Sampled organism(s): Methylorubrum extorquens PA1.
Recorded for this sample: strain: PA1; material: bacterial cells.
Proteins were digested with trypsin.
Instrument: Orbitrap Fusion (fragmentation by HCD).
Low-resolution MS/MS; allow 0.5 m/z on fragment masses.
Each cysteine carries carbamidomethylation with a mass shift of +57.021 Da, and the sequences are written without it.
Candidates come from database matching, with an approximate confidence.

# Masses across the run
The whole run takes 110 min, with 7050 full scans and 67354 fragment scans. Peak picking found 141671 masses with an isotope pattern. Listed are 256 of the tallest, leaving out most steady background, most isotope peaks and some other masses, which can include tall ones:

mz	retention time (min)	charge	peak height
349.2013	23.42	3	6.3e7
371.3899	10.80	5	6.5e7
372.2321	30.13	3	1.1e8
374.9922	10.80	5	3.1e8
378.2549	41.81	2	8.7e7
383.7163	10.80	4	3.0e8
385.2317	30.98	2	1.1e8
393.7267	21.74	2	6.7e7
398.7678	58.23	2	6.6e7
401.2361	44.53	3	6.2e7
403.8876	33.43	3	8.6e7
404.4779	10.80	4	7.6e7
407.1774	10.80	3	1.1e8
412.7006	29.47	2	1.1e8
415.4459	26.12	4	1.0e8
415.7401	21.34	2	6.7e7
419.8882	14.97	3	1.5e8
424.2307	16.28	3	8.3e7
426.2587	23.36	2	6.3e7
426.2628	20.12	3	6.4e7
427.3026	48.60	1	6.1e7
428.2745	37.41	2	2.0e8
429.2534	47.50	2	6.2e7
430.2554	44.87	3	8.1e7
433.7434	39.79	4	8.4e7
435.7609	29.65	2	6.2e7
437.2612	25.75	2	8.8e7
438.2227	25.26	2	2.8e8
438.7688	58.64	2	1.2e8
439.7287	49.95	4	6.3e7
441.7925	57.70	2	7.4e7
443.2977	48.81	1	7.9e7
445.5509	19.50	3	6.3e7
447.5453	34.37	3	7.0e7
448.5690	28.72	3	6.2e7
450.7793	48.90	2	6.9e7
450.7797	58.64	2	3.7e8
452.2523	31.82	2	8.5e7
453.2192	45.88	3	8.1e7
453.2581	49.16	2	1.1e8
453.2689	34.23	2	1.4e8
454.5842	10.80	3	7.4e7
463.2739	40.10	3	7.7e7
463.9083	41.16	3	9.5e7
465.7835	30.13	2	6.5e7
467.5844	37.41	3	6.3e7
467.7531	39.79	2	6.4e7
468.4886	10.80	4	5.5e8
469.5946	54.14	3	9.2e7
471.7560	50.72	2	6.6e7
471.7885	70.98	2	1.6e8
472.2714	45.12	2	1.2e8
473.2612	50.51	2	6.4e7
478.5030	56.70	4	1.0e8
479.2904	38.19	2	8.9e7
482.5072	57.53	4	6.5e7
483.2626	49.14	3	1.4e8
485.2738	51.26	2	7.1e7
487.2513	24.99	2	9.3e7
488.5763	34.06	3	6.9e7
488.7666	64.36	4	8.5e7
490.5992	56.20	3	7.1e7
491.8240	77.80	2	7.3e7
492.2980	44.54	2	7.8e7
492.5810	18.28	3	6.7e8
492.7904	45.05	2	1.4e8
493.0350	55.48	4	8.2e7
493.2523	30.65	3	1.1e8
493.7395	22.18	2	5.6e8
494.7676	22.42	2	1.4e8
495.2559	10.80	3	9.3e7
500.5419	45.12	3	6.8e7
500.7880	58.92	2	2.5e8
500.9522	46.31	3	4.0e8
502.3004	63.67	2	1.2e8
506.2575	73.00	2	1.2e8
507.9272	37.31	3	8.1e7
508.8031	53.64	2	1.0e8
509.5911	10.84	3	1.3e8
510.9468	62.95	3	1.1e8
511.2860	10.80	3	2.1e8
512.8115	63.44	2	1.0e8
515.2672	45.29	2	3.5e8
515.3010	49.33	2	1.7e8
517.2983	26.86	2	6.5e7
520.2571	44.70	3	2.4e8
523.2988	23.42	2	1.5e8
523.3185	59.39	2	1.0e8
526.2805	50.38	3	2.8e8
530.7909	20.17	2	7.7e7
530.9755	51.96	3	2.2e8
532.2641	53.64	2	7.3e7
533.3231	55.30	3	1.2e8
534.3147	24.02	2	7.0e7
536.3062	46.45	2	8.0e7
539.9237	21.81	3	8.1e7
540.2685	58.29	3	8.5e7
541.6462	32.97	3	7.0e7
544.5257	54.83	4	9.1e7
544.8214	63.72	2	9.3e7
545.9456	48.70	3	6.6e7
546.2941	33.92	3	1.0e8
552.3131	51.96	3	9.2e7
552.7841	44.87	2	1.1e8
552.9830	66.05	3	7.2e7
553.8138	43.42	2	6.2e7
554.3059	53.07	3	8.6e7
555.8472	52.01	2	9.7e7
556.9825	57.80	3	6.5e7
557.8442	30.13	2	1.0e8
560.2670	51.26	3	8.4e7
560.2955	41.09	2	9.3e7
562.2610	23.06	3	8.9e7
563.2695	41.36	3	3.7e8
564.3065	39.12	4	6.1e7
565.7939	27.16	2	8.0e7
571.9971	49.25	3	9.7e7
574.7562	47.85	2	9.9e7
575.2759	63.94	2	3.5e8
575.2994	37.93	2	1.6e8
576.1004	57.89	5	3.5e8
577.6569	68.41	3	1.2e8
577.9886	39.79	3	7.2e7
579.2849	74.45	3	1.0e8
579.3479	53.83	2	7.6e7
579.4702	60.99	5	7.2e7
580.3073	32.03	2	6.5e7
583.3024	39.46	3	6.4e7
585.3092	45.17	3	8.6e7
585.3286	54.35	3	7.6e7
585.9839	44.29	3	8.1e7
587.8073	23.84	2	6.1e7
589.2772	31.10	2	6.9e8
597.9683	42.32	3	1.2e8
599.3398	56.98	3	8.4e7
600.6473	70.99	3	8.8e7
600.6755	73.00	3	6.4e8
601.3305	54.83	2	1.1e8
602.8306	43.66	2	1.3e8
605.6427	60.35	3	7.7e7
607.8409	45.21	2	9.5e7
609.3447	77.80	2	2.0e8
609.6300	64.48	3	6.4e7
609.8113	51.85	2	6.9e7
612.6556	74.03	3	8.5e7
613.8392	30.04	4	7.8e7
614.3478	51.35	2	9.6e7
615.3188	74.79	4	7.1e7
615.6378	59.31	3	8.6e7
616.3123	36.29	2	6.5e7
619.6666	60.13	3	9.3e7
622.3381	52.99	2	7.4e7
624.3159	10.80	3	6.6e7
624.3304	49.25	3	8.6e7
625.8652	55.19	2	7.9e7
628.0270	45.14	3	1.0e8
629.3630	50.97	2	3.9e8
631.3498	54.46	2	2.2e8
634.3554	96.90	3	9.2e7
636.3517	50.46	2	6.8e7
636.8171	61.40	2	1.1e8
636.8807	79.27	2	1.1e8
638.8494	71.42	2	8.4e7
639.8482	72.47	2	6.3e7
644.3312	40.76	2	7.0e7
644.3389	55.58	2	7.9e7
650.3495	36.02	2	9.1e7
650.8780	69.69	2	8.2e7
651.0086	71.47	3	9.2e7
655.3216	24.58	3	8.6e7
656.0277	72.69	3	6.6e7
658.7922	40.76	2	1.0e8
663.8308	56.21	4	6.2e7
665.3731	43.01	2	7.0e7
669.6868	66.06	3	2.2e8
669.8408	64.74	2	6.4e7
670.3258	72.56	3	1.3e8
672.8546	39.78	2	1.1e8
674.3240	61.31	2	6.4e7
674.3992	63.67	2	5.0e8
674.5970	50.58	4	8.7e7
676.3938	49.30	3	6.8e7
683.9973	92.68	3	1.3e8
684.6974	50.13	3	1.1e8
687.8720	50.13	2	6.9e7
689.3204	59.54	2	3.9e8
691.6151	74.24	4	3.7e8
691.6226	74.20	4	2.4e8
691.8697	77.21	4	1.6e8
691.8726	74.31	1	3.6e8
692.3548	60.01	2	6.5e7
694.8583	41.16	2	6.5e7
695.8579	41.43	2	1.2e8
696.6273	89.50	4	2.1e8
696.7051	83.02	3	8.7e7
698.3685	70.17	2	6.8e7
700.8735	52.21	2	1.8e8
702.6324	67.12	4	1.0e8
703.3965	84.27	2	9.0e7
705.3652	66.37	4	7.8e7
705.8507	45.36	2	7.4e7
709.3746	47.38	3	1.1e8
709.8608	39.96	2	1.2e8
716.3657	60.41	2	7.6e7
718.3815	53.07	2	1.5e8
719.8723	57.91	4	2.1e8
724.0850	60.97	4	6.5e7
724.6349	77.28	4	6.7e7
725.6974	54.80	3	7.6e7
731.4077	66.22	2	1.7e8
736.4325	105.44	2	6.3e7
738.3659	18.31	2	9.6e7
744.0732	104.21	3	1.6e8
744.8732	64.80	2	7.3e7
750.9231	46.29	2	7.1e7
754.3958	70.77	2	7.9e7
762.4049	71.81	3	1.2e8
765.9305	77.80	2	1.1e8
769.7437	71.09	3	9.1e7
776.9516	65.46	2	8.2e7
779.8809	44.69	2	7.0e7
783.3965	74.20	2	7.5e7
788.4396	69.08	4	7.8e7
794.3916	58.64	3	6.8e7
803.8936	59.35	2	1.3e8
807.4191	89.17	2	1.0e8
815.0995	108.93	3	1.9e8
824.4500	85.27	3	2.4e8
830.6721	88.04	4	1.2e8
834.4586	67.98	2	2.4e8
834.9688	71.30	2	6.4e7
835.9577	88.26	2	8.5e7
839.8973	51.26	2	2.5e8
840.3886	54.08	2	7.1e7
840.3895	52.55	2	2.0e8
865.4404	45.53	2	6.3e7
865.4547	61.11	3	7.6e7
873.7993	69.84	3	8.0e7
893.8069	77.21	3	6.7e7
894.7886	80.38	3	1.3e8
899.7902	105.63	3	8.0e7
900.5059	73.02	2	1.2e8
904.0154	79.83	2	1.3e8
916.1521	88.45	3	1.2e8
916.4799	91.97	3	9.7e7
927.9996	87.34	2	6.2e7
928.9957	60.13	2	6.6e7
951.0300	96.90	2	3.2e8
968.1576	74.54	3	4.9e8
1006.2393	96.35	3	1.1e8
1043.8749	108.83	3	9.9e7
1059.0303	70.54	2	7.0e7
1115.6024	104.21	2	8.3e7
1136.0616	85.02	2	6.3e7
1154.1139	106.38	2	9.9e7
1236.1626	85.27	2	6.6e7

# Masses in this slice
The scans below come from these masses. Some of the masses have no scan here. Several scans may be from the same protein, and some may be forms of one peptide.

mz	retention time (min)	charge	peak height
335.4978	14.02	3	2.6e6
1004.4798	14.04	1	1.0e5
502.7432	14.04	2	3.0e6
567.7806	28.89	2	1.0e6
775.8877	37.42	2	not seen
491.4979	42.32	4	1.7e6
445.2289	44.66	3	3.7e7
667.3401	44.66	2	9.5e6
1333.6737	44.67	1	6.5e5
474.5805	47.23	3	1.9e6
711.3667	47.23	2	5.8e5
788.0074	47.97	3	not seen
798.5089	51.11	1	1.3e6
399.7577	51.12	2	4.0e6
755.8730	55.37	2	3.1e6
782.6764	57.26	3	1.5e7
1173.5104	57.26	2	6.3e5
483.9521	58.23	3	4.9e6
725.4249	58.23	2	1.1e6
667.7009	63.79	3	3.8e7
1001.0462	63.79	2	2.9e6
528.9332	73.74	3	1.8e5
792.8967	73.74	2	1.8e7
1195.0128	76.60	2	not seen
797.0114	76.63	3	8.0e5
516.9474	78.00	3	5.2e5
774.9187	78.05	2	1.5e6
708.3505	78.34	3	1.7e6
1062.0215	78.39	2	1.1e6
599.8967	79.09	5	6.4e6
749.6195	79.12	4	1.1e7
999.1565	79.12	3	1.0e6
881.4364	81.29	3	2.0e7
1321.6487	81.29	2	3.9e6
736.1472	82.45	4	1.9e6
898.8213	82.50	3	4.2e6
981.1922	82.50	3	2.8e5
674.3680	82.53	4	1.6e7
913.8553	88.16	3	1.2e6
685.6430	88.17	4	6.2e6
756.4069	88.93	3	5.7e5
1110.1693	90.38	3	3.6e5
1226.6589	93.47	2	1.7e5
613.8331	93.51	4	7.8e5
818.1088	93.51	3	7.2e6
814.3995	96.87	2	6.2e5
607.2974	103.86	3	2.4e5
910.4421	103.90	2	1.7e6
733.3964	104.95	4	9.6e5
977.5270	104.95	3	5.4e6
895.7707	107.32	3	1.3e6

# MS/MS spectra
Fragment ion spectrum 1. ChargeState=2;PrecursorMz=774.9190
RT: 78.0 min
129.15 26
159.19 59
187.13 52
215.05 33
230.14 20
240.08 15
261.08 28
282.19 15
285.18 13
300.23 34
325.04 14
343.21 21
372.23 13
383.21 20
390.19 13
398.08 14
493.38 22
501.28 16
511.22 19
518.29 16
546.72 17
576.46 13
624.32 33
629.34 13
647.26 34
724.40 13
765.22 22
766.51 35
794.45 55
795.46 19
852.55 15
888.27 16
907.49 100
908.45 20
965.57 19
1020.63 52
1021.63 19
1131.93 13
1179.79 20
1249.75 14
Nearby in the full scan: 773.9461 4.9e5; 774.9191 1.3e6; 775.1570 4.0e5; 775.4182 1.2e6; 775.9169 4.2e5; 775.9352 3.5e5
Top hit: SVLTQIIFEQENK
Confidence: confident
Runners-up: -
Source protein: Polyhydroxyalkanoate synthesis repressor PhaR (phaR, A0A1S1P7K9, Methylorubrum extorquens)
Ions assigned: 261.08 -> y2 | 390.19 -> y3 | 518.29 -> y4 | 647.26 -> y5 | 794.45 -> y6 | 907.49 -> y7 | 1020.63 -> y8 | 1249.75 -> y10 | 187.13 -> b2 | 300.23 -> b3 | 129.15 -> y1-H2O | 372.23 -> y3-H2O | 629.34 -> y5-H2O | 282.19 -> b3-H2O | 383.21 -> b4-H2O | 624.32 -> b6-H2O | 159.19 -> a2 | 501.28 -> y4-NH3 or a5 | 511.22 -> b5-H2O or y8^2 | 795.46 -> y6 13C | 908.45 -> y7 13C | 1021.63 -> y8 13C

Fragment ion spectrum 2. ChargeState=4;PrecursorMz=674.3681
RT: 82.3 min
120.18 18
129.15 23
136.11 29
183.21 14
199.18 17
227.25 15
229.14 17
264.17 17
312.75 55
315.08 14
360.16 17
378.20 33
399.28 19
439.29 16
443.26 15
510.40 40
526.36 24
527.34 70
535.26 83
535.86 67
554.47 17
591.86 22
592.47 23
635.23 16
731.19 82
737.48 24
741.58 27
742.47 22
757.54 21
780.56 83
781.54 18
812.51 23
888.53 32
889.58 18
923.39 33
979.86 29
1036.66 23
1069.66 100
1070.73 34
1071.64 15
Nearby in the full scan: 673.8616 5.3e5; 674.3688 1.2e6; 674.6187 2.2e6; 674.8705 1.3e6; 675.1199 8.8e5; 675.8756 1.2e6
Top hit: NKGVQPLLDAVVDYLPSPADRGEIK
Confidence: confident
Runners-up: -
Source protein: Elongation factor G (fusA, A9W4P8, Methylorubrum extorquens)
Ions assigned: 1069.66 -> y10 | 535.26 -> y10^2 | 591.86 -> y11^2 | 731.19 -> y13^2 | 780.56 -> y14^2 | 923.39 -> y17^2 | 979.86 -> y18^2 | 399.28 -> b4 | 527.34 -> b5 | 264.17 -> b5^2 | 312.75 -> b6^2 | 737.48 -> b7 | 1036.66 -> b10 | 129.15 -> y1-H2O | 136.11 -> Imm-Y | 1070.73 -> y10 13C

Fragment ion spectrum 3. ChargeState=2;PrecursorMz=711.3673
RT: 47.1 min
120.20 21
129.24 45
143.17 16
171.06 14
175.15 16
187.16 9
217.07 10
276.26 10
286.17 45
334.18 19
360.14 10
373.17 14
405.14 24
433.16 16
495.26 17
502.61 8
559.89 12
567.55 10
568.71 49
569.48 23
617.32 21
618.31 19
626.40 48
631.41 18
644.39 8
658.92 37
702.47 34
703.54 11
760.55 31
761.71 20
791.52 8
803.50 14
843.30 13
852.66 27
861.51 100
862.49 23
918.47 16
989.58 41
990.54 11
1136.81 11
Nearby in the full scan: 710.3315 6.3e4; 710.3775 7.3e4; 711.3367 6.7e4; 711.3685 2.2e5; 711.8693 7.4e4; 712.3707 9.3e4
Top hit: GLDFKTEEEVVR
Confidence: confident
Runners-up: -
Source protein: Elongation factor G (fusA, A9W4P8, Methylorubrum extorquens)
Ions assigned: 175.15 -> y1 | 373.17 -> y3 | 631.41 -> y5 | 760.55 -> y6 | 861.51 -> y7 | 989.58 -> y8 | 495.26 -> y8^2 | 568.71 -> y9^2 | 626.40 -> y10^2 | 171.06 -> b2 | 286.17 -> b3 | 433.16 -> b4 | 791.52 -> b7 | 559.89 -> y9-H2O^2 | 617.32 -> y10-H2O^2 | 644.39 -> b6-H2O | 143.17 -> a2 | 702.47 -> precursor-H2O^2 | 120.20 -> Imm-F | 761.71 -> y6 13C | 862.49 -> y7 13C | 990.54 -> y8 13C

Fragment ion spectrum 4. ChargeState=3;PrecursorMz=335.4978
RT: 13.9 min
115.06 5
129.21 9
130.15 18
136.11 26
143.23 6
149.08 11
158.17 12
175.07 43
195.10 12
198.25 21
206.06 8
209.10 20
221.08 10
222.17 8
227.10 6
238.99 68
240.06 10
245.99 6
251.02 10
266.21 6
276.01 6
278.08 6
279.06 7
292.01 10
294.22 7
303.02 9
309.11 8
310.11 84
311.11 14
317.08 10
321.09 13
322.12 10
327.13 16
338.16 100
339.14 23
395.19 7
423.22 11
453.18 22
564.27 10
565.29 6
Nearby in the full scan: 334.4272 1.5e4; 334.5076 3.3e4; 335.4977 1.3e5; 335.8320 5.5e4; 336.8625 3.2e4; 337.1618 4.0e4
Top hit: THAIEDYR
Confidence: confident
Runners-up: -
Source protein: Elongation factor G (fusA, A9W4P8, Methylorubrum extorquens)
Ions assigned: 175.07 -> y1 | 338.16 -> y2 | 453.18 -> y3 | 227.10 -> y3^2 | 238.99 -> b2 | 310.11 -> b3 | 423.22 -> b4 | 321.09 -> y2-NH3 | 221.08 -> b2-H2O | 136.11 -> Imm-Y

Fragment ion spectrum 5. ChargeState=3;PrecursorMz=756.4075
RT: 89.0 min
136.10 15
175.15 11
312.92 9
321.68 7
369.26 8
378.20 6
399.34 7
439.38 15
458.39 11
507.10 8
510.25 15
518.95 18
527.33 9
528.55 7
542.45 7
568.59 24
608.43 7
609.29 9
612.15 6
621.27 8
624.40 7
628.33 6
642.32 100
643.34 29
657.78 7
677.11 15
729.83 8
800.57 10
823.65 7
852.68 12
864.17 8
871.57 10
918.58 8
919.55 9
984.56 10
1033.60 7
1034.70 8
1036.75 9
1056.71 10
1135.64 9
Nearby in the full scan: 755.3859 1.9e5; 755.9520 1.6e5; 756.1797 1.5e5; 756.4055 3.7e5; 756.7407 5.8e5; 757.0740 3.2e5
Relative to scan 2, the neutral mass is about 427.24 Da lighter. The peaks in common include that scan's b4, b5, b6^2 and b10. Moved by the same mass, divided by the ion's charge: scan 2's y10 to 642.32 (y6 here), y10^2 to 321.68 (y6^2 here), y11^2 to 378.20 (y7^2 here).
Top hit: NKGVQPLLDAVVDYLPSPADR
Confidence: confident
Runners-up: -
Source protein: Elongation factor G (fusA, A9W4P8, Methylorubrum extorquens)
Ions assigned: 175.15 -> y1 | 458.39 -> y4 | 642.32 -> y6 | 321.68 -> y6^2 | 378.20 -> y7^2 | 918.58 -> y8 | 1033.60 -> y9 | 984.56 -> y18^2 | 399.34 -> b4 | 527.33 -> b5 | 624.40 -> b6 | 312.92 -> b6^2 | 369.26 -> b7^2 | 1036.75 -> b10 | 518.95 -> b10^2 | 1135.64 -> b11 | 568.59 -> b11^2 | 136.10 -> Imm-Y | 643.34 -> y6 13C

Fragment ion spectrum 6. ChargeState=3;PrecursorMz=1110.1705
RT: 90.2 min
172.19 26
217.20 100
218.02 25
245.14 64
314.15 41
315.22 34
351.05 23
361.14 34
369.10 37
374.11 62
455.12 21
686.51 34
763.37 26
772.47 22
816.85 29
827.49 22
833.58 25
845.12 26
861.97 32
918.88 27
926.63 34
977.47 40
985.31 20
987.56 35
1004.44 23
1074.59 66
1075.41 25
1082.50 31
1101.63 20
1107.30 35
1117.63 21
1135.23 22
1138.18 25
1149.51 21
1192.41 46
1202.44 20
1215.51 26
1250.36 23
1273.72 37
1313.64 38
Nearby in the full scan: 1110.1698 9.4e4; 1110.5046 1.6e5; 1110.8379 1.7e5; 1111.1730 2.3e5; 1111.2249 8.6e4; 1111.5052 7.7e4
Top hit: MIEACVELDDDAMTAYLDGVEPDEETLRK
Confidence: fairly confident
Runners-up: -
Source protein: Elongation factor G (fusA, A9W4P8, Methylorubrum extorquens)
Ions assigned: 987.56 -> y8 | 1215.51 -> y10 | 918.88 -> y16^2 | 1192.41 -> y21^2 | 245.14 -> b2 | 374.11 -> b3 | 1107.30 -> b20^2 | 217.20 -> a2 | 833.58 -> b15^2 or b7

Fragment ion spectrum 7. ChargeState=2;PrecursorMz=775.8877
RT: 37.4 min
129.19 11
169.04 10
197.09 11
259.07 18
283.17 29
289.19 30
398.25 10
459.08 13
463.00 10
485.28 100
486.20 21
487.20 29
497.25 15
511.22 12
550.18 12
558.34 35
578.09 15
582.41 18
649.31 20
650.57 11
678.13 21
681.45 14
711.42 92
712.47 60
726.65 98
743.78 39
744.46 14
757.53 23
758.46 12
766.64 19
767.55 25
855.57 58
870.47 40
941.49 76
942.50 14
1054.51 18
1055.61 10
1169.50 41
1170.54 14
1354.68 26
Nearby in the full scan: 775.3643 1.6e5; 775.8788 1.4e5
Top hit: VPGKDIAGMYENTR
Confidence: confident
Runners-up: -
Source protein: Glutamyl-tRNA(Gln) amidotransferase subunit A (gatA, A9W748, Methylorubrum extorquens)
Ions assigned: 870.47 -> y7 | 941.49 -> y8 | 1054.51 -> y9 | 1169.50 -> y10 | 649.31 -> y11^2 | 1354.68 -> y12 | 678.13 -> y12^2 | 726.65 -> y13^2 | 197.09 -> b2 | 497.25 -> b5 | 681.45 -> b7 | 259.07 -> y2-NH3 | 169.04 -> a2 | 582.41 -> a6 | 942.50 -> y8 13C | 1055.61 -> y9 13C | 1170.54 -> y10 13C

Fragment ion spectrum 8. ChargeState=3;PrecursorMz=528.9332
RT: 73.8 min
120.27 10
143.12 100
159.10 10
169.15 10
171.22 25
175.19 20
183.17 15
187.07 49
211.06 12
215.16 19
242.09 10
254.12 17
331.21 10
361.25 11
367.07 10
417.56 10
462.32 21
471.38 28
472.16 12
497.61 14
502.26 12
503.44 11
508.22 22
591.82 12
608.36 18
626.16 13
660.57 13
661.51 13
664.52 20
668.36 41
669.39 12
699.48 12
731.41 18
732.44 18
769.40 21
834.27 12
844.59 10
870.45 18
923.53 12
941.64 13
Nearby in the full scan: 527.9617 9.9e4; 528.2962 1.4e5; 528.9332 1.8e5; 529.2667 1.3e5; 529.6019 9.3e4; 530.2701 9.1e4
Top hit: GITITSAATTCFWR
Confidence: confident
Runners-up: -
Source protein: Elongation factor G (fusA, A9W4P8, Methylorubrum extorquens)
Ions assigned: 175.19 -> y1 | 361.25 -> y2 | 508.22 -> y3 | 668.36 -> y4 | 769.40 -> y5 | 870.45 -> y6 | 471.38 -> y7^2 | 171.22 -> b2 | 591.82 -> y10-H2O^2 | 143.12 -> a2 | 120.27 -> Imm-F | 159.10 -> Imm-W | 669.39 -> y4 13C

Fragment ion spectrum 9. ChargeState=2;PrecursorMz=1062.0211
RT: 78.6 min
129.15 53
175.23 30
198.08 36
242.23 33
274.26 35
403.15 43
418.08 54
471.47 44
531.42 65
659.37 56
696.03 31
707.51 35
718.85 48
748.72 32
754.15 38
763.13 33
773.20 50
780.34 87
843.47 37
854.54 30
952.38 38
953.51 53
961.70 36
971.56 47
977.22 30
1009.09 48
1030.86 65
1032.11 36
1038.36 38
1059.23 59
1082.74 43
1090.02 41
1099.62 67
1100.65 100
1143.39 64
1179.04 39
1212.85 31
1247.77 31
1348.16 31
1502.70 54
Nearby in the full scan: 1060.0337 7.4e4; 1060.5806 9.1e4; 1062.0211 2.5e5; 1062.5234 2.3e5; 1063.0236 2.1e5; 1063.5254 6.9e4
Top hit: MAQSFGPSAFQQALQEQVR
Confidence: confident
Runners-up: -
Source protein: Polyhydroxyalkanoate synthesis repressor PhaR (phaR, A0A1S1P7K9, Methylorubrum extorquens)
Ions assigned: 175.23 -> y1 | 274.26 -> y2 | 531.42 -> y4 | 659.37 -> y5 | 843.47 -> y7 | 971.56 -> y8 | 1099.62 -> y9 | 418.08 -> b4

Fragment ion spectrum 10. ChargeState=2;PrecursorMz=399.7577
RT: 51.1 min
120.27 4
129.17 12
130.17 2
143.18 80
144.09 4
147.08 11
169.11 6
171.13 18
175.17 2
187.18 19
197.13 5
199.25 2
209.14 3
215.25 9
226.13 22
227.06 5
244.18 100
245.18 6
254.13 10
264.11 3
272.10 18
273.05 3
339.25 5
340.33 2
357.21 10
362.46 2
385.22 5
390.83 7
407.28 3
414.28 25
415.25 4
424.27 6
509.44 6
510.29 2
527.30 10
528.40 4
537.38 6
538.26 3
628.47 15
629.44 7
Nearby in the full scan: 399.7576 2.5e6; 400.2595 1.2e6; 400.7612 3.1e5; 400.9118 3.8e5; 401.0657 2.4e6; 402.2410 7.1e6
Top hit: GLTIGIPK
Confidence: confident
Runners-up: -
Source protein: Glutamyl-tRNA(Gln) amidotransferase subunit A (gatA, A9W748, Methylorubrum extorquens)
Ions assigned: 147.08 -> y1 | 357.21 -> y3 | 414.28 -> y4 | 527.30 -> y5 | 628.47 -> y6 | 171.13 -> b2 | 272.10 -> b3 | 385.22 -> b4 | 129.17 -> y1-H2O | 226.13 -> y2-H2O | 339.25 -> y3-H2O | 254.13 -> b3-H2O | 424.27 -> b5-H2O | 537.38 -> b6-H2O | 143.18 -> a2 | 244.18 -> y2 or a3 | 390.83 -> precursor-H2O^2 | 415.25 -> y4 13C | 528.40 -> y5 13C | 629.44 -> y6 13C

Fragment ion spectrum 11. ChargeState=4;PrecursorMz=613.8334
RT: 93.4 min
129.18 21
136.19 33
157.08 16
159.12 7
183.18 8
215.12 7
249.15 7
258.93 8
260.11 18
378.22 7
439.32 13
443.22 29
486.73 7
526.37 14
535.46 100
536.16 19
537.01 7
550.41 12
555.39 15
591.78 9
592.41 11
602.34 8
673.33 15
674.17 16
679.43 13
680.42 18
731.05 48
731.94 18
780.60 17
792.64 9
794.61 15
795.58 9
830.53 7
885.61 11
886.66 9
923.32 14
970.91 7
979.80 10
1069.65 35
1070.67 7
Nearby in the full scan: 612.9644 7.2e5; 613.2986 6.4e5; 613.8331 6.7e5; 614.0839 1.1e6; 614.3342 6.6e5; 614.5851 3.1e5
Against scan 2, this peptide measures about 242.14 Da lighter. Recurring here: scan 2's y10, y10^2, y11^2, y13^2, y14^2, y17^2 and y18^2. Shifted by that mass: scan 2's b4 to 157.08 (b2 here), b10 to 794.61 (b8 here).
Top hit: GVQPLLDAVVDYLPSPADRGEIK
Confidence: confident
Runners-up: -
Source protein: Elongation factor G (fusA, A9W4P8, Methylorubrum extorquens)
Ions assigned: 260.11 -> y2 | 602.34 -> y5 | 885.61 -> y8 | 486.73 -> y9^2 | 1069.65 -> y10 | 535.46 -> y10^2 | 591.78 -> y11^2 | 673.33 -> y12^2 | 731.05 -> y13^2 | 780.60 -> y14^2 | 923.32 -> y17^2 | 979.80 -> y18^2 | 157.08 -> b2 | 794.61 -> b8 | 129.18 -> a2 or y1-H2O | 136.19 -> Imm-Y | 795.58 -> b8 13C | 1070.67 -> y10 13C

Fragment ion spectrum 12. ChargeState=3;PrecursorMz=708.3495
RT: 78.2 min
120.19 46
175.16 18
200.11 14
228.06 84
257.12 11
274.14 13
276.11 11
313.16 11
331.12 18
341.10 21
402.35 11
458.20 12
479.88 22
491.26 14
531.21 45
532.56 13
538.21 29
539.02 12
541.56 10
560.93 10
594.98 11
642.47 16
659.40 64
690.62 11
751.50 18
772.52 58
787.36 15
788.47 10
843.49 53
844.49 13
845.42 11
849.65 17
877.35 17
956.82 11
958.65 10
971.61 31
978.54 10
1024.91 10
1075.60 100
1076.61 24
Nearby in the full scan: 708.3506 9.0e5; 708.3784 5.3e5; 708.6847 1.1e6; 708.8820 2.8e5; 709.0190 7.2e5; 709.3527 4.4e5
Same neutral mass as scan 9, at another charge and at about the same time. Shared peaks include scan 9's y1, y2, y4, y5, y7 and y8.
Top hit: MAQSFGPSAFQQALQEQVR
Confidence: confident
Runners-up: -
Source protein: Polyhydroxyalkanoate synthesis repressor PhaR (phaR, A0A1S1P7K9, Methylorubrum extorquens)
Ions assigned: 175.16 -> y1 | 274.14 -> y2 | 402.35 -> y3 | 531.21 -> y4 | 659.40 -> y5 | 772.52 -> y6 | 843.49 -> y7 | 971.61 -> y8 | 751.50 -> y13^2 | 331.12 -> b3 | 877.35 -> b9 | 541.56 -> y9-H2O^2 | 313.16 -> b3-H2O | 120.19 -> Imm-F | 844.49 -> y7 13C

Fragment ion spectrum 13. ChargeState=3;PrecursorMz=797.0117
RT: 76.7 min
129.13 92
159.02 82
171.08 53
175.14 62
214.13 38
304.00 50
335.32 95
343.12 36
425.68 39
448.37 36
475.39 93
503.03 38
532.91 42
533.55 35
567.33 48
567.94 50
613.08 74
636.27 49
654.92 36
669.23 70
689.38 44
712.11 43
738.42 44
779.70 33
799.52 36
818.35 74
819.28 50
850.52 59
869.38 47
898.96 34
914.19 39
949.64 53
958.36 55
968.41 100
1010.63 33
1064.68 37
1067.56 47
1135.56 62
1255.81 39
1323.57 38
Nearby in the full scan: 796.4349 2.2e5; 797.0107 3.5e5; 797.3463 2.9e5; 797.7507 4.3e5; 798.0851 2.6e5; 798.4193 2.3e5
Top hit: [+43.0058]-IGEVHEGAATMDWMEQEQER
Confidence: doubtful
Runners-up: -
Source protein: Elongation factor G (fusA, A9W4P8, Methylorubrum extorquens), if the peptide is right
Ions assigned: 175.14 -> y1 | 689.38 -> y5 | 818.35 -> y6 | 475.39 -> y7^2 | 1135.56 -> y8 | 214.13 -> b2 | 343.12 -> b3 | 129.13 -> a1 | 159.02 -> Imm-W | 819.28 -> y6 13C

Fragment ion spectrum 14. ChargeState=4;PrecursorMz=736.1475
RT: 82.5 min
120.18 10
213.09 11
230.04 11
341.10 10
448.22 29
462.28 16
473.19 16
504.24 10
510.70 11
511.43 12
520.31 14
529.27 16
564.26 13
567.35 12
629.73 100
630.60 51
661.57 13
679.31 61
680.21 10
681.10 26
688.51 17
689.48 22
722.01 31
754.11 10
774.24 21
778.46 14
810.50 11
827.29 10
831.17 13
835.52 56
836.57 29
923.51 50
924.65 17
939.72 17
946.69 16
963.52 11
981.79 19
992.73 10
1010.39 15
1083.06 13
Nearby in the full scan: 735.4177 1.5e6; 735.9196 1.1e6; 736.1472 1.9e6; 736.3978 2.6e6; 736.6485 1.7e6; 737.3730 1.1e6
Top hit: GEARPLEGLPLGIKDLFATQGVDTTAGSK
Confidence: fairly confident
Runners-up: -
Source protein: Glutamyl-tRNA(Gln) amidotransferase subunit A (gatA, A9W748, Methylorubrum extorquens)
Ions assigned: 564.26 -> y6 | 679.31 -> y7 | 778.46 -> y8 | 835.52 -> y9 | 963.52 -> y10 | 1010.39 -> y20^2 | 810.50 -> b8 | 923.51 -> b9 | 462.28 -> b9^2 | 567.35 -> b11^2 | 774.24 -> b15^2 | 939.72 -> b18^2 | 1083.06 -> b21^2 | 722.01 -> b21^3 | 827.29 -> b24^3 | 689.48 -> y14-H2O^2 | 230.04 -> a3 | 120.18 -> Imm-F | 680.21 -> y7 13C | 836.57 -> y9 13C | 924.65 -> b9 13C

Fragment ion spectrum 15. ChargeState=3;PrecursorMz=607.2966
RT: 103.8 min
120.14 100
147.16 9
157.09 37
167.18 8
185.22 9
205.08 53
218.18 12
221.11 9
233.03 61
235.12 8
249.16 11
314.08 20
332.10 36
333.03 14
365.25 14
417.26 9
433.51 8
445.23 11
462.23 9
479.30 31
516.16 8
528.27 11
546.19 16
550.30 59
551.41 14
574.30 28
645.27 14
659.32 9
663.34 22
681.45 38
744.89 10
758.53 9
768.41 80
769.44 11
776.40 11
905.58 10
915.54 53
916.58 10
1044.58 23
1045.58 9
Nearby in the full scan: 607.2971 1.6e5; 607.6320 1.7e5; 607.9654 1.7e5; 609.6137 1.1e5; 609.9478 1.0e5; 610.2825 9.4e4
Top hit: TMVPSFLEFSMANFAK
Confidence: confident
Runners-up: -
Source protein: Polyhydroxyalkanoate synthesis repressor PhaR (phaR, A0A1S1P7K9, Methylorubrum extorquens)
Ions assigned: 147.16 -> y1 | 218.18 -> y2 | 365.25 -> y3 | 479.30 -> y4 | 550.30 -> y5 | 681.45 -> y6 | 768.41 -> y7 | 915.54 -> y8 | 1044.58 -> y9 | 744.89 -> y13^2 | 233.03 -> b2 | 332.10 -> b3 | 516.16 -> b5 | 663.34 -> b6 | 776.40 -> b7 | 905.58 -> b8 | 462.23 -> y4-NH3 | 645.27 -> b6-H2O | 205.08 -> a2 | 120.14 -> Imm-F | 551.41 -> y5 13C | 769.44 -> y7 13C | 916.58 -> y8 13C | 1045.58 -> y9 13C

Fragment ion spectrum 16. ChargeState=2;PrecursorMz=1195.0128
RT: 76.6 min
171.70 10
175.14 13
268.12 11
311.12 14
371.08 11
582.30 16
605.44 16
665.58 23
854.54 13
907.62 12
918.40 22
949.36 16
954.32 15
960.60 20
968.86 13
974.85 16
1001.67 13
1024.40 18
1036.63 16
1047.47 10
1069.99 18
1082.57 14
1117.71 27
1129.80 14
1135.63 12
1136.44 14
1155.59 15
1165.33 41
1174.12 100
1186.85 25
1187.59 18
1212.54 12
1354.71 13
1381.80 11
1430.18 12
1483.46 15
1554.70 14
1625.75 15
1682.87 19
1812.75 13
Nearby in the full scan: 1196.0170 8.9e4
Top hit: no reliable match

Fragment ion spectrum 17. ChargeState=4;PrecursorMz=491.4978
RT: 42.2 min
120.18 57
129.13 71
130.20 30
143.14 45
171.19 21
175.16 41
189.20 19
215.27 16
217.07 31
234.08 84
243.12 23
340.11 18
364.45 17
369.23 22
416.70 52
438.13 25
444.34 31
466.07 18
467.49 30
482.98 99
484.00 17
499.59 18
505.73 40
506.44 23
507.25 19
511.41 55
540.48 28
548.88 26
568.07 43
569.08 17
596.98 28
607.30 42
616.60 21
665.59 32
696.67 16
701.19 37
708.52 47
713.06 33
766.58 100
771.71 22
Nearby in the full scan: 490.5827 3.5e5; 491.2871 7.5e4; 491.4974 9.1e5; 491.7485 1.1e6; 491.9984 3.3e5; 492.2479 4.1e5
Top hit: NFGIMAHIDAGKTTTTER
Confidence: confident
Runners-up: -
Source protein: Elongation factor G (fusA, A9W4P8, Methylorubrum extorquens)
Ions assigned: 175.16 -> y1 | 506.44 -> y4 | 607.30 -> y5 | 708.52 -> y6 | 482.98 -> y9^2 | 540.48 -> y10^2 | 596.98 -> y11^2 | 665.59 -> y12^2 | 444.34 -> y12^3 | 701.19 -> y13^2 | 766.58 -> y14^2 | 511.41 -> y14^3 | 568.07 -> y16^3 | 234.08 -> a2 | 120.18 -> Imm-F

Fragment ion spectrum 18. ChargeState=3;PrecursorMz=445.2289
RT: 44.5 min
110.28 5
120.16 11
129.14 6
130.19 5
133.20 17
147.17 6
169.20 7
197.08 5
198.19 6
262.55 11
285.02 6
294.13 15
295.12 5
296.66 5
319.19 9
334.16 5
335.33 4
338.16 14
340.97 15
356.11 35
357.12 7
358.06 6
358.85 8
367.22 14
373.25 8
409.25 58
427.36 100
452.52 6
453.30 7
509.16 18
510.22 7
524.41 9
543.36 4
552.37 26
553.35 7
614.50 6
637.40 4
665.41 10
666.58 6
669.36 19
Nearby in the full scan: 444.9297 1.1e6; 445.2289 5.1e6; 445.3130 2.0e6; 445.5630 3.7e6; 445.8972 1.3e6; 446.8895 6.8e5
Top hit: AFHPVLCGSAFK
Confidence: confident
Runners-up: -
Source protein: Elongation factor G (fusA, A9W4P8, Methylorubrum extorquens)
Ions assigned: 147.17 -> y1 | 294.13 -> y2 | 509.16 -> y5 | 669.36 -> y6 | 356.11 -> b3 | 453.30 -> b4 | 552.37 -> b5 | 665.41 -> b6 | 129.14 -> y1-H2O | 338.16 -> b3-H2O | 524.41 -> a5 | 120.16 -> Imm-F | 357.12 -> b3 13C | 510.22 -> y5 13C | 553.35 -> b5 13C

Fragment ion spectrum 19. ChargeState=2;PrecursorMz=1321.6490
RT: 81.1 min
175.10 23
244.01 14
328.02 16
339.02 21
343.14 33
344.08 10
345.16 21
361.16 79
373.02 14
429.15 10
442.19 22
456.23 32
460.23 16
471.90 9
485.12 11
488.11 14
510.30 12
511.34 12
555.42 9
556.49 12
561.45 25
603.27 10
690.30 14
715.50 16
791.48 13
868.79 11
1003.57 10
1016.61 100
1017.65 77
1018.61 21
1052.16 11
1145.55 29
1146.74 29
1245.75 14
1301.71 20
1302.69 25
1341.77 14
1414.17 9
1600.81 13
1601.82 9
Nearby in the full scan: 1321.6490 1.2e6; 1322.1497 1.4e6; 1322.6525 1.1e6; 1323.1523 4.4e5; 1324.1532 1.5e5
Top hit: VLDGAVCVLDGNQGVEPQTETVWR
Confidence: confident
Runners-up: -
Source protein: Elongation factor G (fusA, A9W4P8, Methylorubrum extorquens)
Ions assigned: 175.10 -> y1 | 361.16 -> y2 | 460.23 -> y3 | 561.45 -> y4 | 690.30 -> y5 | 791.48 -> y6 | 1016.61 -> y8 | 1145.55 -> y9 | 1301.71 -> y11 | 1600.81 -> y14 | 328.02 -> b3 | 456.23 -> b5 | 555.42 -> b6 | 1341.77 -> b13 | 343.14 -> y2-H2O | 442.19 -> y3-H2O | 715.50 -> b7 or y12^2 | 1017.65 -> y8 13C | 1601.82 -> y14 13C

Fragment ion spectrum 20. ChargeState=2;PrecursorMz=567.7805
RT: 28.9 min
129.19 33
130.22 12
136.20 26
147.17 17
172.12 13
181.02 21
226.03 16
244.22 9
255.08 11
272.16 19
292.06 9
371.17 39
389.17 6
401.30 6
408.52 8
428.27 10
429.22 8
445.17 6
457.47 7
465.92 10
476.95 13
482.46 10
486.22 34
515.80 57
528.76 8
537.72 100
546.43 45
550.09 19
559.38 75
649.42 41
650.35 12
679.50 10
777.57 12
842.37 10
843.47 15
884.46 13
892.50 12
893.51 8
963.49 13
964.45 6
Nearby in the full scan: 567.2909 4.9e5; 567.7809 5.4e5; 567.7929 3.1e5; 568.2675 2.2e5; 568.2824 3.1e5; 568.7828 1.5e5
Top hit: [+43.0058]-QADKYDVPR
Confidence: fairly confident
Runners-up: -
Source protein: Elongation factor G (fusA, A9W4P8, Methylorubrum extorquens)
Ions assigned: 272.16 -> y2 | 371.17 -> y3 | 649.42 -> y5 | 777.57 -> y6 | 389.17 -> y6^2 | 892.50 -> y7 | 963.49 -> y8 | 482.46 -> y8^2 | 172.12 -> b1 | 255.08 -> y2-NH3 | 226.03 -> b2-NH3 | 486.22 -> y4 or b4 | 136.20 -> Imm-Y | 650.35 -> y5 13C | 893.51 -> y7 13C | 964.45 -> y8 13C

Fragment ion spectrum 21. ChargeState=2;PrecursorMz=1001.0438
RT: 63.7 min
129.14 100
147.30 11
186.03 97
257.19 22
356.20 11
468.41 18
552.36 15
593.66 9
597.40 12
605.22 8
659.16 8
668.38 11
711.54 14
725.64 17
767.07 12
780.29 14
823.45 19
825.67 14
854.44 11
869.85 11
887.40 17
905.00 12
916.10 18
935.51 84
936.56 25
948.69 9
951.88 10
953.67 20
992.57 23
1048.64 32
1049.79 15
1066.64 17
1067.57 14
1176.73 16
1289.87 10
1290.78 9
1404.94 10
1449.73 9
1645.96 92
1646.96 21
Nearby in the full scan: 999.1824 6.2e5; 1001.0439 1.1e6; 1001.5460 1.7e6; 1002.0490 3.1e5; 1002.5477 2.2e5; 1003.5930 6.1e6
Top hit: VAGKPVCLQLPIGAESSFK
Confidence: confident
Runners-up: -
Source protein: Elongation factor G (fusA, A9W4P8, Methylorubrum extorquens)
Ions assigned: 147.30 -> y1 | 468.41 -> y4 | 597.40 -> y5 | 668.38 -> y6 | 935.51 -> y9 | 1048.64 -> y10 | 1176.73 -> y11 | 1289.87 -> y12 | 1449.73 -> y13 | 1645.96 -> y15 | 823.45 -> y15^2 | 916.10 -> y17^2 | 951.88 -> y18^2 | 356.20 -> b4 | 552.36 -> b6 | 825.67 -> b8 | 953.67 -> b9 | 1066.64 -> b10 | 1404.94 -> b14 | 129.14 -> y1-H2O | 725.64 -> y7 or y13^2 | 1049.79 -> y10 13C | 1067.57 -> b10 13C | 1290.78 -> y12 13C | 1646.96 -> y15 13C

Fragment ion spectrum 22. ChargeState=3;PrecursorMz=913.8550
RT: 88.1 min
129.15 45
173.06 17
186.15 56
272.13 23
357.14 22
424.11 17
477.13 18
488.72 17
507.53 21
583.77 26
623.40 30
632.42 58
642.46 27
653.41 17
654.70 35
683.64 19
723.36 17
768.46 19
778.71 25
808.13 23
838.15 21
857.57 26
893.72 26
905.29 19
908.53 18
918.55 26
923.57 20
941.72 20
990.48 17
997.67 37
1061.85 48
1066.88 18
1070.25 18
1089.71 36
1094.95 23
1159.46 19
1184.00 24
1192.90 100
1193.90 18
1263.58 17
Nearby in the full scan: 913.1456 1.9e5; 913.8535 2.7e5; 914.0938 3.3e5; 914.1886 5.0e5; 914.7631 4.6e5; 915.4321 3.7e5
Top hit: VAGKPVCLQLPIGAESSFKGVIDLIK
Confidence: fairly confident
Runners-up: -
Source protein: Elongation factor G (fusA, A9W4P8, Methylorubrum extorquens)
Ions assigned: 488.72 -> y14^3 | 1094.95 -> y20^2 | 1192.90 -> y22^2 | 357.14 -> b7^2 | 477.13 -> b9^2 | 1070.25 -> b21^2 | 129.15 -> y1-H2O | 723.36 -> y14-H2O^2

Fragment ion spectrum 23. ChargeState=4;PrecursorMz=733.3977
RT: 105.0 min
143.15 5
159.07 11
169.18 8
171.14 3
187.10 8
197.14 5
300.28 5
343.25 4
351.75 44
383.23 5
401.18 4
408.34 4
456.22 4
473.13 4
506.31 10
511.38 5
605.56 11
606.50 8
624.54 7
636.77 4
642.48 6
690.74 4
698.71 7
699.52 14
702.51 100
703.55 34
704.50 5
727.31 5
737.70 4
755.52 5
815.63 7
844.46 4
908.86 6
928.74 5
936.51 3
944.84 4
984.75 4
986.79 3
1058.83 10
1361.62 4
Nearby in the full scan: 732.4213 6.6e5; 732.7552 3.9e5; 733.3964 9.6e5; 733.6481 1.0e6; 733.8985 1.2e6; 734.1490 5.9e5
Top hit: SVLTQIIFEQENKAGDDNLLPVAFLR
Confidence: fairly confident
Runners-up: -
Source protein: Polyhydroxyalkanoate synthesis repressor PhaR (phaR, A0A1S1P7K9, Methylorubrum extorquens)
Ions assigned: 506.31 -> y4 | 605.56 -> y5 | 702.51 -> y6 | 351.75 -> y6^2 | 815.63 -> y7 | 408.34 -> y7^2 | 928.74 -> y8 | 187.10 -> b2 | 300.28 -> b3 | 401.18 -> b4 | 642.48 -> b6 | 755.52 -> b7 | 1058.83 -> b19^2 | 169.18 -> b2-H2O | 383.23 -> b4-H2O | 511.38 -> b5-H2O | 624.54 -> b6-H2O | 159.07 -> a2 | 703.55 -> y6 13C

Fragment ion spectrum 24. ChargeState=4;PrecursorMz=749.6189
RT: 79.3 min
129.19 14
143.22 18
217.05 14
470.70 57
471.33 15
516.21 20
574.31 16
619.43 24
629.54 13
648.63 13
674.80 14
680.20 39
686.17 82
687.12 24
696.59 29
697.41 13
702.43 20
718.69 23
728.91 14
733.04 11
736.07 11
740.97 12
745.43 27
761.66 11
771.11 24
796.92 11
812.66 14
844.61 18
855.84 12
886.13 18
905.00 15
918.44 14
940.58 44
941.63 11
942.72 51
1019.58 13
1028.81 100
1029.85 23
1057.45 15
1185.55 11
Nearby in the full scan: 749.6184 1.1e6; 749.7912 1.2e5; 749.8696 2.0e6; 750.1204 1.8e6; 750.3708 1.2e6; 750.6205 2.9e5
Top hit: GLDFKTEEEVVRHPTDSDPFSMLAFK
Confidence: fairly confident
Runners-up: -
Source protein: Elongation factor G (fusA, A9W4P8, Methylorubrum extorquens)
Ions assigned: 696.59 -> y6 | 940.58 -> y8 | 470.70 -> y8^2 | 629.54 -> y11^2 | 796.92 -> y14^2 | 736.07 -> y19^3 | 812.66 -> y21^3 | 942.72 -> y24^3 | 702.43 -> b12^2 | 771.11 -> b13^2 | 1028.81 -> b18^2 | 686.17 -> b18^3 | 718.69 -> b19^3 | 129.19 -> y1-H2O | 918.44 -> b16-H2O^2 | 1019.58 -> b18-H2O^2 | 143.22 -> a2 | 680.20 -> y12^2 or b18-H2O^3 | 1185.55 -> b21-NH3^2 or b21-H2O^2 | 745.43 -> precursor-H2O^4 | 697.41 -> y6 13C | 941.63 -> y8 13C

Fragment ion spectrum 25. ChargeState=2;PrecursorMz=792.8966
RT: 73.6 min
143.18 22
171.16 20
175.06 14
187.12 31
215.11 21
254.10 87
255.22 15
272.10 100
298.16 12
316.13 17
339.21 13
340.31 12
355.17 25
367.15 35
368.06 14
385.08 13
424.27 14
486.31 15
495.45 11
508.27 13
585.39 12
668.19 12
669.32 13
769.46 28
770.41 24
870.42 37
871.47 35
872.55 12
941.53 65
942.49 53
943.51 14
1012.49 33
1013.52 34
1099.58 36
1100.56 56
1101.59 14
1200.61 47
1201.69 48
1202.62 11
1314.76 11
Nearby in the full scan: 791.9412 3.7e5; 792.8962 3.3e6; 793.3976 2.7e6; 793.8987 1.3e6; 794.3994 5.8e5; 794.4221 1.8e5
Same neutral mass as scan 8, at another charge and at about the same time. The peaks in common include scan 8's b2, y1, y3, y4, y5 and y6.
Top hit: GITITSAATTCFWR
Confidence: confident
Runners-up: -
Source protein: Elongation factor G (fusA, A9W4P8, Methylorubrum extorquens)
Ions assigned: 175.06 -> y1 | 508.27 -> y3 | 668.19 -> y4 | 769.46 -> y5 | 870.42 -> y6 | 941.53 -> y7 | 1012.49 -> y8 | 1099.58 -> y9 | 1200.61 -> y10 | 171.16 -> b2 | 272.10 -> b3 | 486.31 -> b5 | 254.10 -> b3-H2O | 143.18 -> a2

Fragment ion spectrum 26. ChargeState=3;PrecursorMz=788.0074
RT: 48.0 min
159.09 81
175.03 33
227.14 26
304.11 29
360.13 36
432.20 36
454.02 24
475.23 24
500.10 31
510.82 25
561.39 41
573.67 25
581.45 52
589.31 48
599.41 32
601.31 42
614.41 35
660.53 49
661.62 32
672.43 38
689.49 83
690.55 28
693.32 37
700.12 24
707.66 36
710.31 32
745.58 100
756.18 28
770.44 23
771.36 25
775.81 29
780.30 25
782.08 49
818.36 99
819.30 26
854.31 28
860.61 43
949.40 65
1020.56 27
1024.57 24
Top hit: IGEVHEGAATM[+15.9949]DWMEQEQER
Confidence: fairly confident
Runners-up: -
Source protein: Elongation factor G (fusA, A9W4P8, Methylorubrum extorquens)
Ions assigned: 175.03 -> y1 | 304.11 -> y2 | 432.20 -> y3 | 561.39 -> y4 | 689.49 -> y5 | 818.36 -> y6 | 949.40 -> y7 | 475.23 -> y7^2 | 614.41 -> b12^2 | 707.66 -> b13^2 | 782.08 -> precursor-H2O^3 | 159.09 -> Imm-W | 690.55 -> y5 13C | 819.30 -> y6 13C

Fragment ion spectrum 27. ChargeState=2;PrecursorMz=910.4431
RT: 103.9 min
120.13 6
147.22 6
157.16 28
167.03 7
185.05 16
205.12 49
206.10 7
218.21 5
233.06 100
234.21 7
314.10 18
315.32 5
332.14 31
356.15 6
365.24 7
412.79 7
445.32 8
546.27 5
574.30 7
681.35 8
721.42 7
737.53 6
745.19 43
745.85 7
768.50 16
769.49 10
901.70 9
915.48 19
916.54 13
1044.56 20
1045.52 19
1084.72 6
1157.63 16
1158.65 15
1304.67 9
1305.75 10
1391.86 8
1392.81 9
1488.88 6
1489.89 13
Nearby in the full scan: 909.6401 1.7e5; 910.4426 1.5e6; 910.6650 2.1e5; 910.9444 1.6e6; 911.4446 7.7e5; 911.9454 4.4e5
The same neutral mass as scan 15, at another charge and at about the same time. Shared peaks include that scan's y1, y2, y3, y6, y7, y8, y9 and y13^2.
Top hit: TMVPSFLEFSMANFAK
Confidence: confident
Runners-up: -
Source protein: Polyhydroxyalkanoate synthesis repressor PhaR (phaR, A0A1S1P7K9, Methylorubrum extorquens)
Ions assigned: 147.22 -> y1 | 218.21 -> y2 | 365.24 -> y3 | 681.35 -> y6 | 768.50 -> y7 | 915.48 -> y8 | 1044.56 -> y9 | 1157.63 -> y10 | 1304.67 -> y11 | 1391.86 -> y12 | 1488.88 -> y13 | 745.19 -> y13^2 | 233.06 -> b2 | 332.14 -> b3 | 314.10 -> b3-H2O | 205.12 -> a2 | 901.70 -> precursor-H2O^2 | 120.13 -> Imm-F | 916.54 -> y8 13C | 1158.65 -> y10 13C | 1392.81 -> y12 13C

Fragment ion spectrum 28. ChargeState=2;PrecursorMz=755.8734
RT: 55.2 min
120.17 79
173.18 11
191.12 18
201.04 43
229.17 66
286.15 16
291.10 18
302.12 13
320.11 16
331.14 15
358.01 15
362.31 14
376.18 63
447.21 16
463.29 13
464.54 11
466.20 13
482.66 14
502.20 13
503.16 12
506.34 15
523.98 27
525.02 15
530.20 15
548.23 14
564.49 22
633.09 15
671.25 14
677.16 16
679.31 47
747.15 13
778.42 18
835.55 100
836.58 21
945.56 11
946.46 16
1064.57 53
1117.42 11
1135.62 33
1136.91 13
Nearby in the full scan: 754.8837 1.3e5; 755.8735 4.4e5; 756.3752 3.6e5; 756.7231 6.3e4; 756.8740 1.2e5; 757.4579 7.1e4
Against scan 14, the neutral mass is about 1430.83 Da lighter. Recurring here: that scan's y6, y7, y8 and y9.
Top hit: DLFATQGVDTTAGSK
Confidence: confident
Runners-up: -
Source protein: Glutamyl-tRNA(Gln) amidotransferase subunit A (gatA, A9W748, Methylorubrum extorquens)
Ions assigned: 291.10 -> y3 | 362.31 -> y4 | 463.29 -> y5 | 564.49 -> y6 | 679.31 -> y7 | 778.42 -> y8 | 835.55 -> y9 | 1064.57 -> y11 | 1135.62 -> y12 | 229.17 -> b2 | 376.18 -> b3 | 447.21 -> b4 | 548.23 -> b5 | 945.56 -> y10-H2O | 946.46 -> y10-NH3 | 523.98 -> y11-H2O^2 | 530.20 -> b5-H2O | 201.04 -> a2 | 747.15 -> precursor-H2O^2 | 120.17 -> Imm-F | 836.58 -> y9 13C

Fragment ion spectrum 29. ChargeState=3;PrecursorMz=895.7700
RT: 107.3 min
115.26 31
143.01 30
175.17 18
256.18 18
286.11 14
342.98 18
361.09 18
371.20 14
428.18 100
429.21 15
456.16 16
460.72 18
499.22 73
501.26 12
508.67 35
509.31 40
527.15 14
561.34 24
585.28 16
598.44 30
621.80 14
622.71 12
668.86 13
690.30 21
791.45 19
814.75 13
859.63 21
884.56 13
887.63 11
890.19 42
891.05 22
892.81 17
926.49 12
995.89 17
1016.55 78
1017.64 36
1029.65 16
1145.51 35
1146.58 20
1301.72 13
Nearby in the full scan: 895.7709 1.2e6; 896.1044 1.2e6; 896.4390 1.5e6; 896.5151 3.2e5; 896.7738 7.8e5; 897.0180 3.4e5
Against scan 19, this peptide measures about 43.00 Da heavier. Recurring here: that scan's y1, y2, y4, y5, y6, y8, y9 and y11. Shifted by that mass: that scan's b3 to 371.20, b5 to 499.22, b6 to 598.44.
Top hit: [+43.0058]-VLDGAVCVLDGNQGVEPQTETVWR
Confidence: fairly confident
Runners-up: -
Source protein: Elongation factor G (fusA, A9W4P8, Methylorubrum extorquens)
Ions assigned: 175.17 -> y1 | 361.09 -> y2 | 561.34 -> y4 | 690.30 -> y5 | 791.45 -> y6 | 460.72 -> y7^2 | 1016.55 -> y8 | 508.67 -> y8^2 | 1145.51 -> y9 | 1301.72 -> y11 | 143.01 -> b1 | 256.18 -> b2 | 371.20 -> b3 | 428.18 -> b4 | 499.22 -> b5 | 598.44 -> b6 | 429.21 -> b4 13C | 1017.64 -> y8 13C | 1146.58 -> y9 13C

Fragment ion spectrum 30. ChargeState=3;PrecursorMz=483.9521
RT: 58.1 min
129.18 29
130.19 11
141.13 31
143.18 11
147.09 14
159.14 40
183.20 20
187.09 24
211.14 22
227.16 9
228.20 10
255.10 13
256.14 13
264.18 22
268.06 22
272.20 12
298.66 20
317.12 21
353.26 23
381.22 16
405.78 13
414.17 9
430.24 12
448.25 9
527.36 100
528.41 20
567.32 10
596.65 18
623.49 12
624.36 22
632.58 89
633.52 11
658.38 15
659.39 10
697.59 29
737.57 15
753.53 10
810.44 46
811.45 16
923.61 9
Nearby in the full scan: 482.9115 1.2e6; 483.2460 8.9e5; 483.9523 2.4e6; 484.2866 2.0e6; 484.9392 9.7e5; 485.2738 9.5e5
Compared with scan 14, the neutral mass is about 1491.73 Da lighter. Recurring here: that scan's b8, b9 and b11^2. Shifted by that mass, divided by the ion's charge: scan 14's y20^2 to 264.18 (y5^2 here).
Top hit: GEARPLEGLPLGIK
Confidence: confident
Runners-up: -
Source protein: Glutamyl-tRNA(Gln) amidotransferase subunit A (gatA, A9W748, Methylorubrum extorquens)
Ions assigned: 147.09 -> y1 | 317.12 -> y3 | 430.24 -> y4 | 527.36 -> y5 | 264.18 -> y5^2 | 632.58 -> y12^2 | 187.09 -> b2 | 414.17 -> b4 | 256.14 -> b5^2 | 624.36 -> b6 | 753.53 -> b7 | 810.44 -> b8 | 405.78 -> b8^2 | 923.61 -> b9 | 567.32 -> b11^2 | 159.14 -> a2 or y3^2 | 623.49 -> y12-H2O^2 or y6-NH3 | 528.41 -> y5 13C | 811.45 -> b8 13C

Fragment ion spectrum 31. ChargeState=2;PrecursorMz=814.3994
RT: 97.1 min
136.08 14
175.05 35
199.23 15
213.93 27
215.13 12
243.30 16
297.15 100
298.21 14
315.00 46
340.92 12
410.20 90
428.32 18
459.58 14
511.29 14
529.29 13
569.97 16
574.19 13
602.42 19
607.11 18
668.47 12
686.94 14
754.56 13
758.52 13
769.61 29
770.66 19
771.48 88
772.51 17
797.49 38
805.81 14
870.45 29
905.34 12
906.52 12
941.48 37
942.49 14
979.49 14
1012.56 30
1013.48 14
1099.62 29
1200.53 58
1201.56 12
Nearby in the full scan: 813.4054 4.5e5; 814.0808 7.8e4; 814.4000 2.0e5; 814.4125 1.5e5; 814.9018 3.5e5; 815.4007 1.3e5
Compared with scan 25, this peptide measures about 43.01 Da heavier. Recurring here: scan 25's y1, y4, y5, y6, y7, y8, y9 and y10. Shifted by that mass: scan 25's b2 to 213.93, b3 to 315.00, b5 to 529.29.
Top hit: [+43.0058]-GITITSAATTCFWR
Confidence: fairly confident
Runners-up: -
Source protein: Elongation factor G (fusA, A9W4P8, Methylorubrum extorquens)
Ions assigned: 175.05 -> y1 | 668.47 -> y4 | 769.61 -> y5 | 870.45 -> y6 | 941.48 -> y7 | 1012.56 -> y8 | 1099.62 -> y9 | 1200.53 -> y10 | 213.93 -> b2 | 315.00 -> b3 | 428.32 -> b4 | 529.29 -> b5 | 758.52 -> b8 | 297.15 -> b3-H2O | 410.20 -> b4-H2O | 511.29 -> b5-H2O | 770.66 -> y5 13C | 1013.48 -> y8 13C | 1201.56 -> y10 13C

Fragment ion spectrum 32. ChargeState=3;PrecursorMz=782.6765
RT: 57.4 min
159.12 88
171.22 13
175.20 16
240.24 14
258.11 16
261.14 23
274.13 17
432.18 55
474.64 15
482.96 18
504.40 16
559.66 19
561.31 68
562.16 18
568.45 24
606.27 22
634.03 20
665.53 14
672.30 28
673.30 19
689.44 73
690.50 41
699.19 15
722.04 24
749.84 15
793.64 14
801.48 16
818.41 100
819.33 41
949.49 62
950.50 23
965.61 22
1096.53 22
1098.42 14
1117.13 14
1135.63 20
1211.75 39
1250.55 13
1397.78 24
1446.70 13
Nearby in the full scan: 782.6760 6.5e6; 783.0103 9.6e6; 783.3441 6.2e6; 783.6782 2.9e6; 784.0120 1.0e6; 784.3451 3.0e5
Against scan 26, the neutral mass is about 15.99 Da lighter. Shared peaks include scan 26's y1, y3, y4, y5, y6 and y7. Moved by the same mass, divided by the ion's charge: scan 26's b12^2 to 606.27, b13^2 to 699.19.
Top hit: IGEVHEGAATMDWMEQEQER
Confidence: confident
Runners-up: -
Source protein: Elongation factor G (fusA, A9W4P8, Methylorubrum extorquens)
Ions assigned: 175.20 -> y1 | 432.18 -> y3 | 561.31 -> y4 | 689.44 -> y5 | 818.41 -> y6 | 949.49 -> y7 | 1135.63 -> y8 | 568.45 -> y8^2 | 1250.55 -> y9 | 1117.13 -> y19^2 | 171.22 -> b2 | 665.53 -> b6 | 793.64 -> b8 | 965.61 -> b10 | 1096.53 -> b11 | 1211.75 -> b12 | 606.27 -> b12^2 | 1397.78 -> b13 | 699.19 -> b13^2 | 672.30 -> y5-NH3 | 801.48 -> y6-NH3 | 159.12 -> Imm-W | 562.16 -> y4 13C | 690.50 -> y5 13C | 819.33 -> y6 13C | 950.50 -> y7 13C

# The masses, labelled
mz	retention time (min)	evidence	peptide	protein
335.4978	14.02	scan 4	THAIEDYR	fusA
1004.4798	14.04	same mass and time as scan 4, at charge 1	THAIEDYR	fusA
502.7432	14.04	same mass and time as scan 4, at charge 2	THAIEDYR	fusA
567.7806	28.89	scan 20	[+43.0058]-QADKYDVPR	fusA
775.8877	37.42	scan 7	VPGKDIAGMYENTR	gatA
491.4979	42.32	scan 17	NFGIMAHIDAGKTTTTER	fusA
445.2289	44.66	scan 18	AFHPVLCGSAFK	fusA
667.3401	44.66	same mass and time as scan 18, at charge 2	AFHPVLCGSAFK	fusA
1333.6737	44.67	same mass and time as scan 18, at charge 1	AFHPVLCGSAFK	fusA
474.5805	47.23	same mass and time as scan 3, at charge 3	GLDFKTEEEVVR	fusA
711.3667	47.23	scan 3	GLDFKTEEEVVR	fusA
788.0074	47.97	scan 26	IGEVHEGAATM[+15.9949]DWMEQEQER	fusA
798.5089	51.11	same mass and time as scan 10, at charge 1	GLTIGIPK	gatA
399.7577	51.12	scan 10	GLTIGIPK	gatA
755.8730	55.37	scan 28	DLFATQGVDTTAGSK	gatA
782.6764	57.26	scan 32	IGEVHEGAATMDWMEQEQER	fusA
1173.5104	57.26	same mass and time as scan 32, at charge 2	IGEVHEGAATMDWMEQEQER	fusA
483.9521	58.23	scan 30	GEARPLEGLPLGIK	gatA
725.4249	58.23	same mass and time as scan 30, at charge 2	GEARPLEGLPLGIK	gatA
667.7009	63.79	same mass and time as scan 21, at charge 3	VAGKPVCLQLPIGAESSFK	fusA
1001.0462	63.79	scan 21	VAGKPVCLQLPIGAESSFK	fusA
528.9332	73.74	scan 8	GITITSAATTCFWR	fusA
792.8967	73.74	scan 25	GITITSAATTCFWR	fusA
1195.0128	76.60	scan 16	not assigned	-
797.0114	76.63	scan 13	[+43.0058]-IGEVHEGAATMDWMEQEQER (only a guess)	fusA, if the peptide is right
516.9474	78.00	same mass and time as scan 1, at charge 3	SVLTQIIFEQENK	phaR
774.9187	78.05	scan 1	SVLTQIIFEQENK	phaR
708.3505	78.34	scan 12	MAQSFGPSAFQQALQEQVR	phaR
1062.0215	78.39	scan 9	MAQSFGPSAFQQALQEQVR	phaR
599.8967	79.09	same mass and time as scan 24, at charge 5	GLDFKTEEEVVRHPTDSDPFSMLAFK	fusA
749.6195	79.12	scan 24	GLDFKTEEEVVRHPTDSDPFSMLAFK	fusA
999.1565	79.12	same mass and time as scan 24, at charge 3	GLDFKTEEEVVRHPTDSDPFSMLAFK	fusA
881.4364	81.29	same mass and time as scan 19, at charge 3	VLDGAVCVLDGNQGVEPQTETVWR	fusA
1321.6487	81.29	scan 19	VLDGAVCVLDGNQGVEPQTETVWR	fusA
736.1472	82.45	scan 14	GEARPLEGLPLGIKDLFATQGVDTTAGSK	gatA
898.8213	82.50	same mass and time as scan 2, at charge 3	NKGVQPLLDAVVDYLPSPADRGEIK	fusA
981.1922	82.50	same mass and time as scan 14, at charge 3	GEARPLEGLPLGIKDLFATQGVDTTAGSK	gatA
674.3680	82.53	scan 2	NKGVQPLLDAVVDYLPSPADRGEIK	fusA
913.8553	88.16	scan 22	VAGKPVCLQLPIGAESSFKGVIDLIK	fusA
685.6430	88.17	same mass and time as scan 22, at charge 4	VAGKPVCLQLPIGAESSFKGVIDLIK	fusA
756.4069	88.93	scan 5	NKGVQPLLDAVVDYLPSPADR	fusA
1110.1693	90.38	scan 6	MIEACVELDDDAMTAYLDGVEPDEETLRK	fusA
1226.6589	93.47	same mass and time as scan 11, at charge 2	GVQPLLDAVVDYLPSPADRGEIK	fusA
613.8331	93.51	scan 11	GVQPLLDAVVDYLPSPADRGEIK	fusA
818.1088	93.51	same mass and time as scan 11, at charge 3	GVQPLLDAVVDYLPSPADRGEIK	fusA
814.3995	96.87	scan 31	[+43.0058]-GITITSAATTCFWR	fusA
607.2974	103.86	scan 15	TMVPSFLEFSMANFAK	phaR
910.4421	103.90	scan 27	TMVPSFLEFSMANFAK	phaR
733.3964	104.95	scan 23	SVLTQIIFEQENKAGDDNLLPVAFLR	phaR
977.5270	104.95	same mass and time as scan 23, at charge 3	SVLTQIIFEQENKAGDDNLLPVAFLR	phaR
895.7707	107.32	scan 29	[+43.0058]-VLDGAVCVLDGNQGVEPQTETVWR	fusA

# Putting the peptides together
- Scans 1, 9, 12, 15, 23 and 27: 4 peptides of Polyhydroxyalkanoate synthesis repressor PhaR (phaR, A0A1S1P7K9, Methylorubrum extorquens). These scans cover residues 58-83, 95-110 and 119-137 of its 203 residues.
- Scans 2, 3, 4, 5, 6, 8, 11, 17, 18, 19, 20, 21, 22, 24, 25, 26, 29, 31 and 32: 15 peptides of Elongation factor G (fusA, A9W4P8, Methylorubrum extorquens). These scans cover residues 4-29, 40-73, 98-130, 155-180, 215-243 and 253-315 of its 691 residues. Scan 13 may belong here too.
- Scans 7, 10, 14, 28 and 30: 5 peptides of Glutamyl-tRNA(Gln) amidotransferase subunit A (gatA, A9W748, Methylorubrum extorquens). These scans cover residues 65-93, 262-269 and 337-350 of its 493 residues.